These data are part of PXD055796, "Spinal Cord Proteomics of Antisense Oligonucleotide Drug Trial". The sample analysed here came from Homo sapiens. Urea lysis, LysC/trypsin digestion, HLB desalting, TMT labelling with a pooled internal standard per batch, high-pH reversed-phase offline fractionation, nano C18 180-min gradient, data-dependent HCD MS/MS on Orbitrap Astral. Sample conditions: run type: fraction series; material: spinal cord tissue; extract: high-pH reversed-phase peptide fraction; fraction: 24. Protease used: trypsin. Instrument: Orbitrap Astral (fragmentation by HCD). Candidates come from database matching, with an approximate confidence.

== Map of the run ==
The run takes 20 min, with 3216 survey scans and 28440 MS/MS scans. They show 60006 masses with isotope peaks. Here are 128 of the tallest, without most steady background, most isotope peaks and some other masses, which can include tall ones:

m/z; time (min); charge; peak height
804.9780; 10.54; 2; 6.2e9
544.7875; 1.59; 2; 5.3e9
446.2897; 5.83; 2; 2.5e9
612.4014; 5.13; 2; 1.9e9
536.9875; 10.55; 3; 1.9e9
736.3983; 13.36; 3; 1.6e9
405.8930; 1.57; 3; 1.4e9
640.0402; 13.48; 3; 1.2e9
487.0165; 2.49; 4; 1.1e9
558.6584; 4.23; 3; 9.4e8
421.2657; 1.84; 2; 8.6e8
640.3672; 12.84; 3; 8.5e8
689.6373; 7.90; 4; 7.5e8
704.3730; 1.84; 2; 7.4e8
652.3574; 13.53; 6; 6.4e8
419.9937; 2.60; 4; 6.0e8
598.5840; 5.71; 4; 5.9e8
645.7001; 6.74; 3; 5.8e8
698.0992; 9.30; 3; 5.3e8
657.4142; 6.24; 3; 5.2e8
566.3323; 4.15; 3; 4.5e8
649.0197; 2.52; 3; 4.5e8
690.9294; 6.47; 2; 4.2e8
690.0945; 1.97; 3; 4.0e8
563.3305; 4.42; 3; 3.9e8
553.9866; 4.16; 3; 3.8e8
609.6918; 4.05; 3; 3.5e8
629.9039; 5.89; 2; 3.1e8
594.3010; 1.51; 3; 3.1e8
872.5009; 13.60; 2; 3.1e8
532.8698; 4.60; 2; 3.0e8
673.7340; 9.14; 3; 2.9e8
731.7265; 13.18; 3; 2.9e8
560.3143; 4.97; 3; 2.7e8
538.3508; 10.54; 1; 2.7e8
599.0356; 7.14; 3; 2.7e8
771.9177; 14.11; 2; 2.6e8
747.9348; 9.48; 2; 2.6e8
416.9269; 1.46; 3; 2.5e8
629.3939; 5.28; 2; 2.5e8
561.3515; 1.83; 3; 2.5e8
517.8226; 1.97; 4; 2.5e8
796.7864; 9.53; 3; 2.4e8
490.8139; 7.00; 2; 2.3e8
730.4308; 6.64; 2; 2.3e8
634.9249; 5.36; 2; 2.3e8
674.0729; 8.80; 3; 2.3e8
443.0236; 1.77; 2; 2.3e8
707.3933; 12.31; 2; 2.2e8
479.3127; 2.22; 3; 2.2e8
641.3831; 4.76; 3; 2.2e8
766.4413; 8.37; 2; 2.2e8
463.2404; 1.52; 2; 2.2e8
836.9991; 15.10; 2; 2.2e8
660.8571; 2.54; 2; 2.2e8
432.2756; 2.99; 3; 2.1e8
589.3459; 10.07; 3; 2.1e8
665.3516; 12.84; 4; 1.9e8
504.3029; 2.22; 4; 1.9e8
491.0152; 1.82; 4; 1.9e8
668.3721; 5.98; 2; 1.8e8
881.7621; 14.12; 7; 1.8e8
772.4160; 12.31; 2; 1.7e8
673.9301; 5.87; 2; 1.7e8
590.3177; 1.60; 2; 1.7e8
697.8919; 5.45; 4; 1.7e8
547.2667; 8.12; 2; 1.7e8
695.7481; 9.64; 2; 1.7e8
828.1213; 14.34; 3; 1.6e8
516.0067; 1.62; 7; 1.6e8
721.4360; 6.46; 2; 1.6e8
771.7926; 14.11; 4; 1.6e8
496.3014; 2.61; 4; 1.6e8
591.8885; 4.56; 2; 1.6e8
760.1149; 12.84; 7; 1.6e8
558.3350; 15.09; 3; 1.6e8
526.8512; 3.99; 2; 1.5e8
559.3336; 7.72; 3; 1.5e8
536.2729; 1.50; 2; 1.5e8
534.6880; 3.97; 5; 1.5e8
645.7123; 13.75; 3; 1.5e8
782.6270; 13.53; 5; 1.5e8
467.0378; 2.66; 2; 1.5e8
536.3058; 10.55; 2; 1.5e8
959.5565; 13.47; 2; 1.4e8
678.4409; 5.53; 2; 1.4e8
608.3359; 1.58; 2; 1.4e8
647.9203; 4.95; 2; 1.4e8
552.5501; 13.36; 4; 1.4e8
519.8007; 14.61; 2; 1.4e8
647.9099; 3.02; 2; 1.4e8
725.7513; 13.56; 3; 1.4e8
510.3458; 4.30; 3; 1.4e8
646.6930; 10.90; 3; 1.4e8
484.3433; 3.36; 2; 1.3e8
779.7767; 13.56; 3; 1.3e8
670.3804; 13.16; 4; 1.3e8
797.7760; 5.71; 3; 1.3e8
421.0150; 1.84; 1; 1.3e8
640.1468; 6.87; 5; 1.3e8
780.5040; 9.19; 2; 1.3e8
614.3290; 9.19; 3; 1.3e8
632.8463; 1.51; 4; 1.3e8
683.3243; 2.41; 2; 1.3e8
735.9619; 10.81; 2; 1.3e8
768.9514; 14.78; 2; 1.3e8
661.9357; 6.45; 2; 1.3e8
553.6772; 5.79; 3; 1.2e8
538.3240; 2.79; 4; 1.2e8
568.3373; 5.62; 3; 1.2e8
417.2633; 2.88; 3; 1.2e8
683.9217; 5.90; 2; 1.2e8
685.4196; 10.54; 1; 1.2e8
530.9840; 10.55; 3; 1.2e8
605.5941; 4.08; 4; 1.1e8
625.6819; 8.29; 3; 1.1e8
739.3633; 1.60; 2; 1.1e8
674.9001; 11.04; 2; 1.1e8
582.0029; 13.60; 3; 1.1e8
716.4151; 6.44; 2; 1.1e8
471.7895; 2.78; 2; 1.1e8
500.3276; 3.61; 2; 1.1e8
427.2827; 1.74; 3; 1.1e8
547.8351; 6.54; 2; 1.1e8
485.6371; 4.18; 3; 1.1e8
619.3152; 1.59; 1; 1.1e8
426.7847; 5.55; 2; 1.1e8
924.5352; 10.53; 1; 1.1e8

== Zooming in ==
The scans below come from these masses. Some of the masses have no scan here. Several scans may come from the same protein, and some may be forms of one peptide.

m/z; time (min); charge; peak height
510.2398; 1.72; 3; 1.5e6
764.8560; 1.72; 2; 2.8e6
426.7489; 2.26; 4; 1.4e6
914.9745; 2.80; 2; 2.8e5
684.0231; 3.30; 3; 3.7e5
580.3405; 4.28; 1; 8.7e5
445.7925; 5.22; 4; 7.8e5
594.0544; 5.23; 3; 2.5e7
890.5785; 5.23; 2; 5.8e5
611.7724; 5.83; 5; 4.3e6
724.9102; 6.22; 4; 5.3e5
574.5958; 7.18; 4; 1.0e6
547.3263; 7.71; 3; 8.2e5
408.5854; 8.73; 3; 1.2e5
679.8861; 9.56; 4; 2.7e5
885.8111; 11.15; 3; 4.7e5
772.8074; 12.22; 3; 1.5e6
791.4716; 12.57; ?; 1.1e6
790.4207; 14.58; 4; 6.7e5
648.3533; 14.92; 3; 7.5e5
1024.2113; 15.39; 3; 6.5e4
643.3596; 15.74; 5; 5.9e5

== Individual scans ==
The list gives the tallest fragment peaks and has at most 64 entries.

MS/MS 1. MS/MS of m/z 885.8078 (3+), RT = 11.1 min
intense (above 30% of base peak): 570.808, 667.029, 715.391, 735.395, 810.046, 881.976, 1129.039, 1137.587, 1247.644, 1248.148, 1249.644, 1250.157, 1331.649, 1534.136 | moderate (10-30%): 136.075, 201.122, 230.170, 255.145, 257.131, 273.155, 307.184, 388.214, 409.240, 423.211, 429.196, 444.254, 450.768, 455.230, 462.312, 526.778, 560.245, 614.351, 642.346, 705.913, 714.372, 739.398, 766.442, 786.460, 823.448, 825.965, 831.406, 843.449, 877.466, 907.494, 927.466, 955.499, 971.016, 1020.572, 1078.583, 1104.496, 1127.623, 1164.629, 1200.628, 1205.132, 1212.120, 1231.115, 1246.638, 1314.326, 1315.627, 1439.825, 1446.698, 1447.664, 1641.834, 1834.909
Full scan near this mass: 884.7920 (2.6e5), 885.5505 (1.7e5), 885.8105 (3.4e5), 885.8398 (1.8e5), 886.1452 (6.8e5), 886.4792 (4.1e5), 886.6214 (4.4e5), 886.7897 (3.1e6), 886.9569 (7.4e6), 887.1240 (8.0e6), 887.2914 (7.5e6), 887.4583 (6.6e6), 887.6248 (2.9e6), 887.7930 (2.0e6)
Fragment ions:
715.39,y6
843.45,y7
1331.65,y11
1446.70,y12
450.77,b5^2
971.02,b14^2
255.15,y2-17
1641.83,y14-17
1834.91,y16-18
786.46,b4-17
136.08,imm. Y
Assignment: (+304.21)-GVWRPPLVDNPNYQGIWSPR
Posterior probability: 0.55

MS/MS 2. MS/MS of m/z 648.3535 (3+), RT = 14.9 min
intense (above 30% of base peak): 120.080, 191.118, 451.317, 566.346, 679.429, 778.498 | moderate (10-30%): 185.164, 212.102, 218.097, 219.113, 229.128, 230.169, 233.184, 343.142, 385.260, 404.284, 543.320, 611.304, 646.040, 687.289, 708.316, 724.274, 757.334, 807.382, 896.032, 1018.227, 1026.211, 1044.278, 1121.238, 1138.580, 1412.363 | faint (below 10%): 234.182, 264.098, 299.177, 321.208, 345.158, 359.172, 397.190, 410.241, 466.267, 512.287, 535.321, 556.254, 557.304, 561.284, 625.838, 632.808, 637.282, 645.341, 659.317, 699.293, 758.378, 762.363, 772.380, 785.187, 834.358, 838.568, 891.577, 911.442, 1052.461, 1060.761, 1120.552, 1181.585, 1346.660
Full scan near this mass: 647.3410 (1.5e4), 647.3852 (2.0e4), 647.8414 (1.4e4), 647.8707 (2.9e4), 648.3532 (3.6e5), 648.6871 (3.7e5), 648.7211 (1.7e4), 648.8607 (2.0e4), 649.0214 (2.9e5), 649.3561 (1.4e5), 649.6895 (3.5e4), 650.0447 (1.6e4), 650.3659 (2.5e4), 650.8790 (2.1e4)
Fragment ions:
451.32,y1
566.35,y2
679.43,y3
778.50,y4
891.58,y5
219.11,b2
708.32,b6
807.38,b7
1052.46,b9
191.12,a2
343.14,int PNM
345.16,int NMV
359.17,int FPN
556.25,int PNMVN
687.29,int PNMVNM
120.08,imm. F
Assignment: AFFPNMVNMIVLDK(+304.21)
Posterior probability: 0.99

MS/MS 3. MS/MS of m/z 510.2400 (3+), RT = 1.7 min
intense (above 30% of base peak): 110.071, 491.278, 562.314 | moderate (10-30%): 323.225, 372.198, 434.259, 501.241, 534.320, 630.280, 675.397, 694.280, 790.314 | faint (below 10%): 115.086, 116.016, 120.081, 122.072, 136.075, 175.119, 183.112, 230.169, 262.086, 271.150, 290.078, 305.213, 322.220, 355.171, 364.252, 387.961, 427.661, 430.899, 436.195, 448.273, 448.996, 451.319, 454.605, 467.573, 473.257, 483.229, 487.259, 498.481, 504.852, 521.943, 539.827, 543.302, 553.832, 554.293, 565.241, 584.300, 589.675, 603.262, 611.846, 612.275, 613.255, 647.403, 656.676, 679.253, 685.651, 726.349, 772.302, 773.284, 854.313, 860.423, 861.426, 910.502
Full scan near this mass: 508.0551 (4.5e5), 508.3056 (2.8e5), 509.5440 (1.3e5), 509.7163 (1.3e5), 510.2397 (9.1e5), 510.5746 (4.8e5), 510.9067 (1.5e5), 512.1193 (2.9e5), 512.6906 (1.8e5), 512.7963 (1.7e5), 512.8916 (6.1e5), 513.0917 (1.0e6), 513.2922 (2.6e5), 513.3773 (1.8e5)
Fragment ions:
175.12,y1
436.20,y3
565.24,y4
694.28,y5
854.31,y6
427.66,y6^2
434.26,b1
491.28,b2
562.31,b3
675.40,b4
372.20,y3-64
501.24,y4-64
630.28,y5-64
790.31,y6-64
534.32,a3
647.40,a4
262.09,int NM(+15.99)
290.08,int C(+57.02)E
305.21,intact tag
Assignment: (+304.21)-EGALC(+57.02)EENM(+15.99)R
Posterior probability: 0.99

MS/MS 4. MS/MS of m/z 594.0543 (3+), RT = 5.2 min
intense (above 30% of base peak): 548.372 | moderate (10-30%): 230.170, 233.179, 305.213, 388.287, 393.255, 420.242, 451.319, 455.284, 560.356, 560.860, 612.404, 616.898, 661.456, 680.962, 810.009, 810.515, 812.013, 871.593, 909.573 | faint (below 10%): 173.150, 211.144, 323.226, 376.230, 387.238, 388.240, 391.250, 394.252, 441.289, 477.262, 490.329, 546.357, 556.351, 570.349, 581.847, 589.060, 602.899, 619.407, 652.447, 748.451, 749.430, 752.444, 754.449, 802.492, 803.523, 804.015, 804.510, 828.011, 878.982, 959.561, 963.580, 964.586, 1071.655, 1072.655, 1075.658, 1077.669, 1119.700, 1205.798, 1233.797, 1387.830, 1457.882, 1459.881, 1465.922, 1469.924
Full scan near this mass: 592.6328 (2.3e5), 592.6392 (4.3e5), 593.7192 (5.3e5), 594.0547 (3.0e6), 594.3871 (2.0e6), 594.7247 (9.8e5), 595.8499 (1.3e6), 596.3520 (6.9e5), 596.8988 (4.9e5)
Fragment ions:
451.32,y1
548.37,y2
661.46,y3
871.59,y5
652.45,y6^2
680.96,y7^2
420.24,b1
477.26,b2
909.57,b3
455.28,b3^2
1119.70,b5
560.36,b5^2
616.90,b6^2
305.21,intact tag
560.86,b5^2 13C
Assignment: (+304.21)-DGK(+304.21)PLLPK(+304.21)
Posterior probability: 0.99

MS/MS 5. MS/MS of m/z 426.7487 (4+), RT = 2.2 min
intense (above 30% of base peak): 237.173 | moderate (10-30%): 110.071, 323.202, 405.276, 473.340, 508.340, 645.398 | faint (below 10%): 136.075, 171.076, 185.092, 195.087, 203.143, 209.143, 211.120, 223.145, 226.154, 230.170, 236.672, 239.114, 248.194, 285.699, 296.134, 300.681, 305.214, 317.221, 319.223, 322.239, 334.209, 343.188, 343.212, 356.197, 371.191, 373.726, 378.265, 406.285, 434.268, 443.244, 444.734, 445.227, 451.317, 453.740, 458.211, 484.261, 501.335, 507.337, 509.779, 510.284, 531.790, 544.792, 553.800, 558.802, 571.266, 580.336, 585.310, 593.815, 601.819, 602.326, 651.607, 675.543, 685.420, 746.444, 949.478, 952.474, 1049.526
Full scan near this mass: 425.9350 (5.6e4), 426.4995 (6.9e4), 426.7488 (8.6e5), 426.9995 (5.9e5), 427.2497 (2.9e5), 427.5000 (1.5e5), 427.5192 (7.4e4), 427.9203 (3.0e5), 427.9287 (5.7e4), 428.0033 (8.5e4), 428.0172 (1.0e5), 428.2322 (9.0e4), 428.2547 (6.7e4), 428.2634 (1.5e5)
Fragment ions: no ion series assigned
Assignment: unknown

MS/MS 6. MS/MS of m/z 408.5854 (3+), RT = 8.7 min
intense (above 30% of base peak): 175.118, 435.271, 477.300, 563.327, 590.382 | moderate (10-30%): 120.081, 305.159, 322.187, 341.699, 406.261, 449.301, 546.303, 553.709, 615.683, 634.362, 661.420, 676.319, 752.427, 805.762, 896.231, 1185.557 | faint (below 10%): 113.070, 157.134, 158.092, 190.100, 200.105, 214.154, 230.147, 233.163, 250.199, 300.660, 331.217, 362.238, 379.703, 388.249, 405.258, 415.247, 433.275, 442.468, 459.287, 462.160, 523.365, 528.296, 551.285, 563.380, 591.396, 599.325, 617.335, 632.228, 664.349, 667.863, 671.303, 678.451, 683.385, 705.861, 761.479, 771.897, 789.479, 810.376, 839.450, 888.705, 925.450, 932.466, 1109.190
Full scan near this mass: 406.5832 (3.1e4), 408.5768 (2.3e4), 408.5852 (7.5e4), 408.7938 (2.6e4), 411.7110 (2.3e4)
Fragment ions:
175.12,y1
322.19,y2
435.27,y3
563.33,y4
634.36,y5
406.26,b1
477.30,b2
590.38,b3
661.42,b4
789.48,b5
158.09,y1-17
305.16,y2-17
546.30,y4-17
617.34,y5-17
459.29,b2-18
449.30,a2
761.48,a5
120.08,imm. F
Assignment: (+304.21)-TALAQIFR
Posterior probability: 0.99

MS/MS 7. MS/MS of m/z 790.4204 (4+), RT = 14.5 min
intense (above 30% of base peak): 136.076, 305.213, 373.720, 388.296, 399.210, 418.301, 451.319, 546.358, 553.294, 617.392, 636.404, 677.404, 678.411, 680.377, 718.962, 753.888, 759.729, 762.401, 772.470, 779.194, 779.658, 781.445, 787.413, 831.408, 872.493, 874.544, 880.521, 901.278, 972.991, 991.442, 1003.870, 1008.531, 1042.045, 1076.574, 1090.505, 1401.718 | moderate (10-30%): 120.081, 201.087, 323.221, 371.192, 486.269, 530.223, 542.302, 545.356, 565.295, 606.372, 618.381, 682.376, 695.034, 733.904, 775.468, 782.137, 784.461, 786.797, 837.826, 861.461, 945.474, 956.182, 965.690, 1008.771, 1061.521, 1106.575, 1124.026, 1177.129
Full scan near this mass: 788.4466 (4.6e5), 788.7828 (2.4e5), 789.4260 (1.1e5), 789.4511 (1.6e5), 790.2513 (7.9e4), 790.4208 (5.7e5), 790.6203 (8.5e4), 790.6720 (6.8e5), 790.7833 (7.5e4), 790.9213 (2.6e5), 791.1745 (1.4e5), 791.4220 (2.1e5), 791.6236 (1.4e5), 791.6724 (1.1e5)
Fragment ions:
831.41,y8
991.44,y9
1090.51,y10
1401.72,y13
1042.05,y20^2
418.30,b1
546.36,b2
617.39,b3
1076.57,b7
945.47,b6-18
305.21,intact tag
Assignment: (+304.21)-LQAEGC(+57.02)LPPSLTSVVVIVC(+57.02)GGNNINSR
Posterior probability: 0.90

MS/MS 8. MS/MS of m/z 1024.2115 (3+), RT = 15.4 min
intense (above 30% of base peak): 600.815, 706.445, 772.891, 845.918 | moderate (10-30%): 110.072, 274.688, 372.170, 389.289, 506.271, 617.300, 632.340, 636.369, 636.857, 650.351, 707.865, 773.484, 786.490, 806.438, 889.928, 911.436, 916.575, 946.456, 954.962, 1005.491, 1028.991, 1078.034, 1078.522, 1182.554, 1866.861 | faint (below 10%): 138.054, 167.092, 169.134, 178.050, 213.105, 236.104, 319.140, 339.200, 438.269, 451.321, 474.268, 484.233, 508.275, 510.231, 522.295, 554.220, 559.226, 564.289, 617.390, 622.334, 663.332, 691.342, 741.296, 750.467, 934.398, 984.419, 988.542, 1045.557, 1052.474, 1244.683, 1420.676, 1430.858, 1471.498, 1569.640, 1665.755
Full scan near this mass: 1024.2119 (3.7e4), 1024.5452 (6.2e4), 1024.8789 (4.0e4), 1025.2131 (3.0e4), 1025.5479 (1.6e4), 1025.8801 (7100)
Fragment ions:
451.32,y1
706.45,y4
916.58,y6
806.44,b4
600.82,b8^2
650.35,b9^2
707.87,b10^2
845.92,b12^2
911.44,b13^2
954.96,b14^2
1078.03,b16^2
988.54,b6-18
1045.56,b7-18
110.07,imm. H
Assignment: (+304.21)-SDWLTVGHVDEFMSFVPIPGTK(+304.21)
Posterior probability: 0.90

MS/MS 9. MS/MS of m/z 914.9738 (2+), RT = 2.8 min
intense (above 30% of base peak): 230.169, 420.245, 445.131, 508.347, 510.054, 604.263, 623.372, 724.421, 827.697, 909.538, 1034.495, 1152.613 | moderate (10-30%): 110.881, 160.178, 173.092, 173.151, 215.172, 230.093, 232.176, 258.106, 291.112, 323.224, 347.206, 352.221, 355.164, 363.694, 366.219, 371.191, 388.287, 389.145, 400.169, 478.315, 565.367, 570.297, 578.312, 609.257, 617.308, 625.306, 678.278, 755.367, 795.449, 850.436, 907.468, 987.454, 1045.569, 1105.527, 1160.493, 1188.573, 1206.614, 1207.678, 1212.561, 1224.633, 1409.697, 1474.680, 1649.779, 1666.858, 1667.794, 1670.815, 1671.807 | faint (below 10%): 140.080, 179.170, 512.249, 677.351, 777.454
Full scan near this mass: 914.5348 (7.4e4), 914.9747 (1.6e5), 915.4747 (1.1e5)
Fragment ions:
508.35,y2
623.37,y3
724.42,y4
795.45,y5
1152.61,y8
1409.70,y11
420.25,b1
677.35,b4
1034.50,b7
1105.53,b8
777.45,y5-18
1206.61,y9-17
1188.57,b9-18
578.31,a3
Assignment: (+304.21)-DGEAEEVATN(+0.98)GK(+304.21)
Posterior probability: 0.99

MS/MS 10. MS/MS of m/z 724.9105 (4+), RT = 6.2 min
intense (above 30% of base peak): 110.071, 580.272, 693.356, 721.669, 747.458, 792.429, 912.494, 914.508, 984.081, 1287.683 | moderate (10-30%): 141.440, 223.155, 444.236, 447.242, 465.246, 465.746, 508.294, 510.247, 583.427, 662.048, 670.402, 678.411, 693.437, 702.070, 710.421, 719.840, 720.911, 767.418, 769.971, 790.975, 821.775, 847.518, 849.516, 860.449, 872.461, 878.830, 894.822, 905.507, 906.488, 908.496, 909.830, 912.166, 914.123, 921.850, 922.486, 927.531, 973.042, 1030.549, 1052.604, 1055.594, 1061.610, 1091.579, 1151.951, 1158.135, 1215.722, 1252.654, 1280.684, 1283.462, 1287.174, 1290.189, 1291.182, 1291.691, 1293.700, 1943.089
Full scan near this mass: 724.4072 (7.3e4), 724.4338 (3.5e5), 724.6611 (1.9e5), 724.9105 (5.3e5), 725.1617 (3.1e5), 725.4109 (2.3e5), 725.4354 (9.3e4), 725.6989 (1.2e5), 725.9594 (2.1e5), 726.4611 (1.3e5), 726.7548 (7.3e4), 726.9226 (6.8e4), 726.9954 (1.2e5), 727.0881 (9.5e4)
Fragment ions:
1061.61,y6
747.46,y7^2
790.98,y8^2
847.52,y9^2
927.53,y10^2
984.08,y11^2
1052.60,y12^2
702.07,y12^3
580.27,b2
693.36,b3
792.43,b4
465.25,b5^2
510.25,int C(+57.02)IVH
110.07,imm. H
465.75,b5^2 13C
Assignment: (+304.21)-DC(+57.02)IVHLC(+57.02)ISK(+304.21)PERPMK(+304.21) isolated at M+1
Posterior probability: 0.99

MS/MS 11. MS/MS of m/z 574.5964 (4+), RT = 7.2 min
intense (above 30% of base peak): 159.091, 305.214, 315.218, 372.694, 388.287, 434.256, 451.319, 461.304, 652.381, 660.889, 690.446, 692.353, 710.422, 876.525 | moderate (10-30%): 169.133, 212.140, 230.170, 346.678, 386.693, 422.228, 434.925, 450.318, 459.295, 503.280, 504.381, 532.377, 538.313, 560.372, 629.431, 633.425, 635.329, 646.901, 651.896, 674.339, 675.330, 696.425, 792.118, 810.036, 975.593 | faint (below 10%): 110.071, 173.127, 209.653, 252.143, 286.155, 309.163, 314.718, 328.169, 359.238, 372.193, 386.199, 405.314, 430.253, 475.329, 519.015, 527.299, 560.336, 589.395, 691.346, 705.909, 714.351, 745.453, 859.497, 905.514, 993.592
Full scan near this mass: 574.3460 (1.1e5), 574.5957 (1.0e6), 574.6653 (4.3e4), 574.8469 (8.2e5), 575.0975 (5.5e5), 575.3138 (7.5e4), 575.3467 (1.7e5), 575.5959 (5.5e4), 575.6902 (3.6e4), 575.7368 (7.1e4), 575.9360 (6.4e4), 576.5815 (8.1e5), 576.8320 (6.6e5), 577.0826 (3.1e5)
Fragment ions:
451.32,y1
633.43,y3
690.45,y4
876.53,y5
975.59,y6
434.26,b1
635.33,b3
692.35,b4
660.89,b7^2
710.42,b8^2
859.50,y5-17
430.25,y5-17^2
503.28,b2-18
674.34,b4-18
675.33,b4-17
652.38,b7-17^2
286.16,int VW
504.38,int VK(+304.21)-28
532.38,int VK(+304.21)
629.43,int PVK(+304.21)
159.09,imm. W
305.21,intact tag
Assignment: (+304.21)-ESNGPVK(+304.21)VWGS(-18.01)IK(+304.21)
Posterior probability: 0.90

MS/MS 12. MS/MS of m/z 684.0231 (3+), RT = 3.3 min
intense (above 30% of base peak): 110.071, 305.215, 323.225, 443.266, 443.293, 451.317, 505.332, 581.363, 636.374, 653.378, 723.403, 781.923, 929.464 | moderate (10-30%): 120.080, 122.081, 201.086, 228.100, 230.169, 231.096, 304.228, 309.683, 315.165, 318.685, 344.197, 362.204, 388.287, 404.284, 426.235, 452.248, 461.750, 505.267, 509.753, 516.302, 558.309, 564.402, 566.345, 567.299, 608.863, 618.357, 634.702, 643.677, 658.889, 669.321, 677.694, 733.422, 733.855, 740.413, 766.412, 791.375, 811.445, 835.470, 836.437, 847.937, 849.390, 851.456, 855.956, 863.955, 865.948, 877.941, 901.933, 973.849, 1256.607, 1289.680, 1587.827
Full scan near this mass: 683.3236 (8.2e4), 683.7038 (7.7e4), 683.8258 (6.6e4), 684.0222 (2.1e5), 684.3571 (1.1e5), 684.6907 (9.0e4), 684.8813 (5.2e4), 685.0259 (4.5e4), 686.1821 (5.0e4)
Fragment ions:
451.32,y1
566.35,y2
653.38,y3
740.41,y4
811.45,y5
404.28,b1
505.33,b2
636.37,b3
723.40,b4
851.46,b5
318.69,y3-17^2
461.75,y6-18^2
618.36,b3-18
305.22,intact tag
Assignment: (+304.21)-VTMSQASTEASSDK(+304.21)
Posterior probability: 0.99

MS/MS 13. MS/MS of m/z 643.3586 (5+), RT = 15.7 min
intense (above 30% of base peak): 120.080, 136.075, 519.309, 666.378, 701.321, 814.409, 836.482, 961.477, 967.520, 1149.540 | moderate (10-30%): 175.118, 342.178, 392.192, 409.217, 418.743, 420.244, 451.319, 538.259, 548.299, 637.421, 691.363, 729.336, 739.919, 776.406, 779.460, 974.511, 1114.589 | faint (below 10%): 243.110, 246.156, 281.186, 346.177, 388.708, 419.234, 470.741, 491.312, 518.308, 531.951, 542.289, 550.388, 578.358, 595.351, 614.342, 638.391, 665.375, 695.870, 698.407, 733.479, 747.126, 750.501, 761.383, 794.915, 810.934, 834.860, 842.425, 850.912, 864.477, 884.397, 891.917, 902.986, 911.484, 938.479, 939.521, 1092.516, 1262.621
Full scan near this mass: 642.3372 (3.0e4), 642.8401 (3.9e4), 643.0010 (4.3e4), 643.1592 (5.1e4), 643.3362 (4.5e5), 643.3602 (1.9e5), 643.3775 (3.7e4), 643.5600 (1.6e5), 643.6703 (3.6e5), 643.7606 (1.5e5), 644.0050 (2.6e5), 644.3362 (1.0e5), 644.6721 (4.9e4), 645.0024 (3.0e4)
Fragment ions:
451.32,y1
550.39,y2
637.42,y3
750.50,y4
739.92,y10^2
420.24,b1
548.30,b2
776.41,b4
733.48,y4-17
342.18,int QNV
729.34,int PPFC(+57.02)NL
120.08,imm. F
136.08,imm. Y
Assignment: (+304.21)-DQVEYLVQQNVIPPFC(+57.02)NLLSVK(+304.21) isolated at M+1
Posterior probability: 0.90

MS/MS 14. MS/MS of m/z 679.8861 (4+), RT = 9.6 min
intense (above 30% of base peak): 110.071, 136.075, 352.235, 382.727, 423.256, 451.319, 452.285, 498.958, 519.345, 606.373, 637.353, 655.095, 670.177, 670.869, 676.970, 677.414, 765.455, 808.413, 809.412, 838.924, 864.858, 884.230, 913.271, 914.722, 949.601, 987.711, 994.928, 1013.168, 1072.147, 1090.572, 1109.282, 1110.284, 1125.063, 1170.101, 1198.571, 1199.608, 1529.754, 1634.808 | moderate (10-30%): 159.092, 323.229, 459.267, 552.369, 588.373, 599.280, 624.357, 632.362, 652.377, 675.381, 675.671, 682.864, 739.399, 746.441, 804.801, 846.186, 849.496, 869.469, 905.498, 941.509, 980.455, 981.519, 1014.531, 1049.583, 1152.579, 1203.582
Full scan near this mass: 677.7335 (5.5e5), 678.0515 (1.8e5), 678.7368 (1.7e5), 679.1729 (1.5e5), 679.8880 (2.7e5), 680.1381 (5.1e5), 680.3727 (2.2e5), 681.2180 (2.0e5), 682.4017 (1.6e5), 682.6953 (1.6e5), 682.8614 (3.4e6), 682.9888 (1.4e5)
Fragment ions:
451.32,y1
552.37,y2
670.87,y8^2
519.35,b2
606.37,b3
677.41,b4
1049.58,b8
869.47,b14^2
1090.57,y17-18^2
588.37,b3-18
746.44,b5-18
675.38,precursor-18^4
110.07,imm. H
159.09,imm. W
Assignment: (+304.21)-TLSASVDAITIHSHLWQTK(+304.21)
Posterior probability: 0.90

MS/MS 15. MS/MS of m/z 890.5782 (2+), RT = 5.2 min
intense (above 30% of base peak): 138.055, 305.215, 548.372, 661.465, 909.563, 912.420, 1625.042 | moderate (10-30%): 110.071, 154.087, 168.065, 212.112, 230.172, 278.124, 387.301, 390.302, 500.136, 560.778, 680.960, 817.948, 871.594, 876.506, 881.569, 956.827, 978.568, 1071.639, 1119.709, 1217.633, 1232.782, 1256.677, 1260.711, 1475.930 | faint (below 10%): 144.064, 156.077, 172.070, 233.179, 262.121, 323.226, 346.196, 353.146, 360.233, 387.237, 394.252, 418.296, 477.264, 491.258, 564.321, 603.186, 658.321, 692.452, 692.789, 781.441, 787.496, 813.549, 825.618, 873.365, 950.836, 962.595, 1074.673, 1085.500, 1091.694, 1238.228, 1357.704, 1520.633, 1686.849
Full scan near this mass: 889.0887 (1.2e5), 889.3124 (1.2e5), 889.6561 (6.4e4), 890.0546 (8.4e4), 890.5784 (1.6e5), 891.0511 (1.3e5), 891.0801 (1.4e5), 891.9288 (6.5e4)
The same neutral mass as scan 4, in a different charge state and at about the same time. Recurring here: that scan's b2, b3, b5, y2, y3, y5 and y7^2.
Fragment ions:
548.37,y2
661.47,y3
871.59,y5
680.96,y7^2
477.26,b2
909.56,b3
1119.71,b5
1232.78,b6
881.57,precursor-18^2
305.22,intact tag
Assignment: (+304.21)-DGK(+304.21)PLLPK(+304.21)
Posterior probability: 0.90

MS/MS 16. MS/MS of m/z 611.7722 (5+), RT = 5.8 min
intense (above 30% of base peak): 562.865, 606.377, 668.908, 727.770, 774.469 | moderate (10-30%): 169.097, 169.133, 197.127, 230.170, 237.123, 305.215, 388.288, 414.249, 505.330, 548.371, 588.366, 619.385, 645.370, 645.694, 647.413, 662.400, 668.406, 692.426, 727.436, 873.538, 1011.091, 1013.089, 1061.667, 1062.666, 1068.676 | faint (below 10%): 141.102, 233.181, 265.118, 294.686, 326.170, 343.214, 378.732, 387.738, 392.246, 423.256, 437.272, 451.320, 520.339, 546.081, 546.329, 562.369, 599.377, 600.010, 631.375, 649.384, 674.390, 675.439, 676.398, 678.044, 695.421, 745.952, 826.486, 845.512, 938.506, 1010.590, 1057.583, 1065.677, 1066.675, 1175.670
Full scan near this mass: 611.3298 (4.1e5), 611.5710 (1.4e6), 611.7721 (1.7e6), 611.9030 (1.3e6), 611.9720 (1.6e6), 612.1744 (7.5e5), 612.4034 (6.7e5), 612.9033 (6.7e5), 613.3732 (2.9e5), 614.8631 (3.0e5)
Fragment ions:
451.32,y1
692.43,y4
562.87,y5^2
668.91,y7^2
619.39,y9^3
662.40,y10^3
695.42,y11^3
727.77,y12^3
392.25,b1
505.33,b2
606.38,b3
774.47,b5
873.54,b6
588.37,b3-18
141.10,int PA-28
169.10,int PA
169.13,int VP-28
197.13,int VP
326.17,int PVE
520.34,int SK(+304.21)
631.38,int ESK(+304.21)-18
649.38,int ESK(+304.21)
305.22,intact tag
Assignment: (+304.21)-SLTPAVPVESK(+304.21)PDK(+304.21)PSGK(+304.21) isolated at M+1
Posterior probability: 0.99

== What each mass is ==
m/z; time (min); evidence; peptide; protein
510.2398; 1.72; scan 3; (+304.21)-EGALC(+57.02)EENM(+15.99)R; EEF2
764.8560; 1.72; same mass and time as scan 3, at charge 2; (+304.21)-EGALC(+57.02)EENM(+15.99)R; EEF2
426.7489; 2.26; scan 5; unknown; -
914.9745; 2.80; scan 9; (+304.21)-DGEAEEVATN(+0.98)GK(+304.21); PADI2
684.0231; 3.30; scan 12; (+304.21)-VTMSQASTEASSDK(+304.21); PADI2
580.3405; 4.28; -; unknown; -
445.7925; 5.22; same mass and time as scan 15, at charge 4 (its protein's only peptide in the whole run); (+304.21)-DGK(+304.21)PLLPK(+304.21); CAST (rests on one peptide)
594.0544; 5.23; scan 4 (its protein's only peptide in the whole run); (+304.21)-DGK(+304.21)PLLPK(+304.21); CAST (rests on one peptide)
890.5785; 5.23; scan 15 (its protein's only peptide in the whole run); (+304.21)-DGK(+304.21)PLLPK(+304.21); CAST (rests on one peptide)
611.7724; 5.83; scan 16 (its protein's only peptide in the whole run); (+304.21)-SLTPAVPVESK(+304.21)PDK(+304.21)PSGK(+304.21) isolated at M+1; CAST (rests on one peptide)
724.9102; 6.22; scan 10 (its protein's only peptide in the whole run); (+304.21)-DC(+57.02)IVHLC(+57.02)ISK(+304.21)PERPMK(+304.21) isolated at M+1; PRKAR1B (rests on one peptide)
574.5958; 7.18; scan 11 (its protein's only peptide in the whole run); (+304.21)-ESNGPVK(+304.21)VWGS(-18.01)IK(+304.21); SOD1 (rests on one peptide)
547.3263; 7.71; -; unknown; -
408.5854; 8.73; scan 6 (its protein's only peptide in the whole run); (+304.21)-TALAQIFR; IFT27 (rests on one peptide)
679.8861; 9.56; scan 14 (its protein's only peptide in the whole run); (+304.21)-TLSASVDAITIHSHLWQTK(+304.21); CAMSAP2 (rests on one peptide)
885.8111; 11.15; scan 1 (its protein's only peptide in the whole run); (+304.21)-GVWRPPLVDNPNYQGIWSPR (uncertain); CLGN, if the peptide is right (rests on one peptide)
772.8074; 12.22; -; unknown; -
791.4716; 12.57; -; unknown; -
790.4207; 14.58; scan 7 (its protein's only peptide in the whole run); (+304.21)-LQAEGC(+57.02)LPPSLTSVVVIVC(+57.02)GGNNINSR; SDSL (rests on one peptide)
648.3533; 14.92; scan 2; AFFPNMVNMIVLDK(+304.21); PADI2
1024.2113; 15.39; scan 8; (+304.21)-SDWLTVGHVDEFMSFVPIPGTK(+304.21); PADI2
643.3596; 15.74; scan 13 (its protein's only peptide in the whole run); (+304.21)-DQVEYLVQQNVIPPFC(+57.02)NLLSVK(+304.21) isolated at M+1; KPNA3 (rests on one peptide)

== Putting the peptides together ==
- Scans 2, 8, 9 and 12: 4 peptides of Protein-arginine deiminase type-2 (PADI2, Q9Y2J8). These scans cover residues 55-66, 79-92, 464-485 and 583-596 of its 665 residues.
- Scans 4, 15 and 16: 2 peptides of Calpastatin (CAST, P20810). These scans cover residues 133-150 and 490-497 of its 708 residues.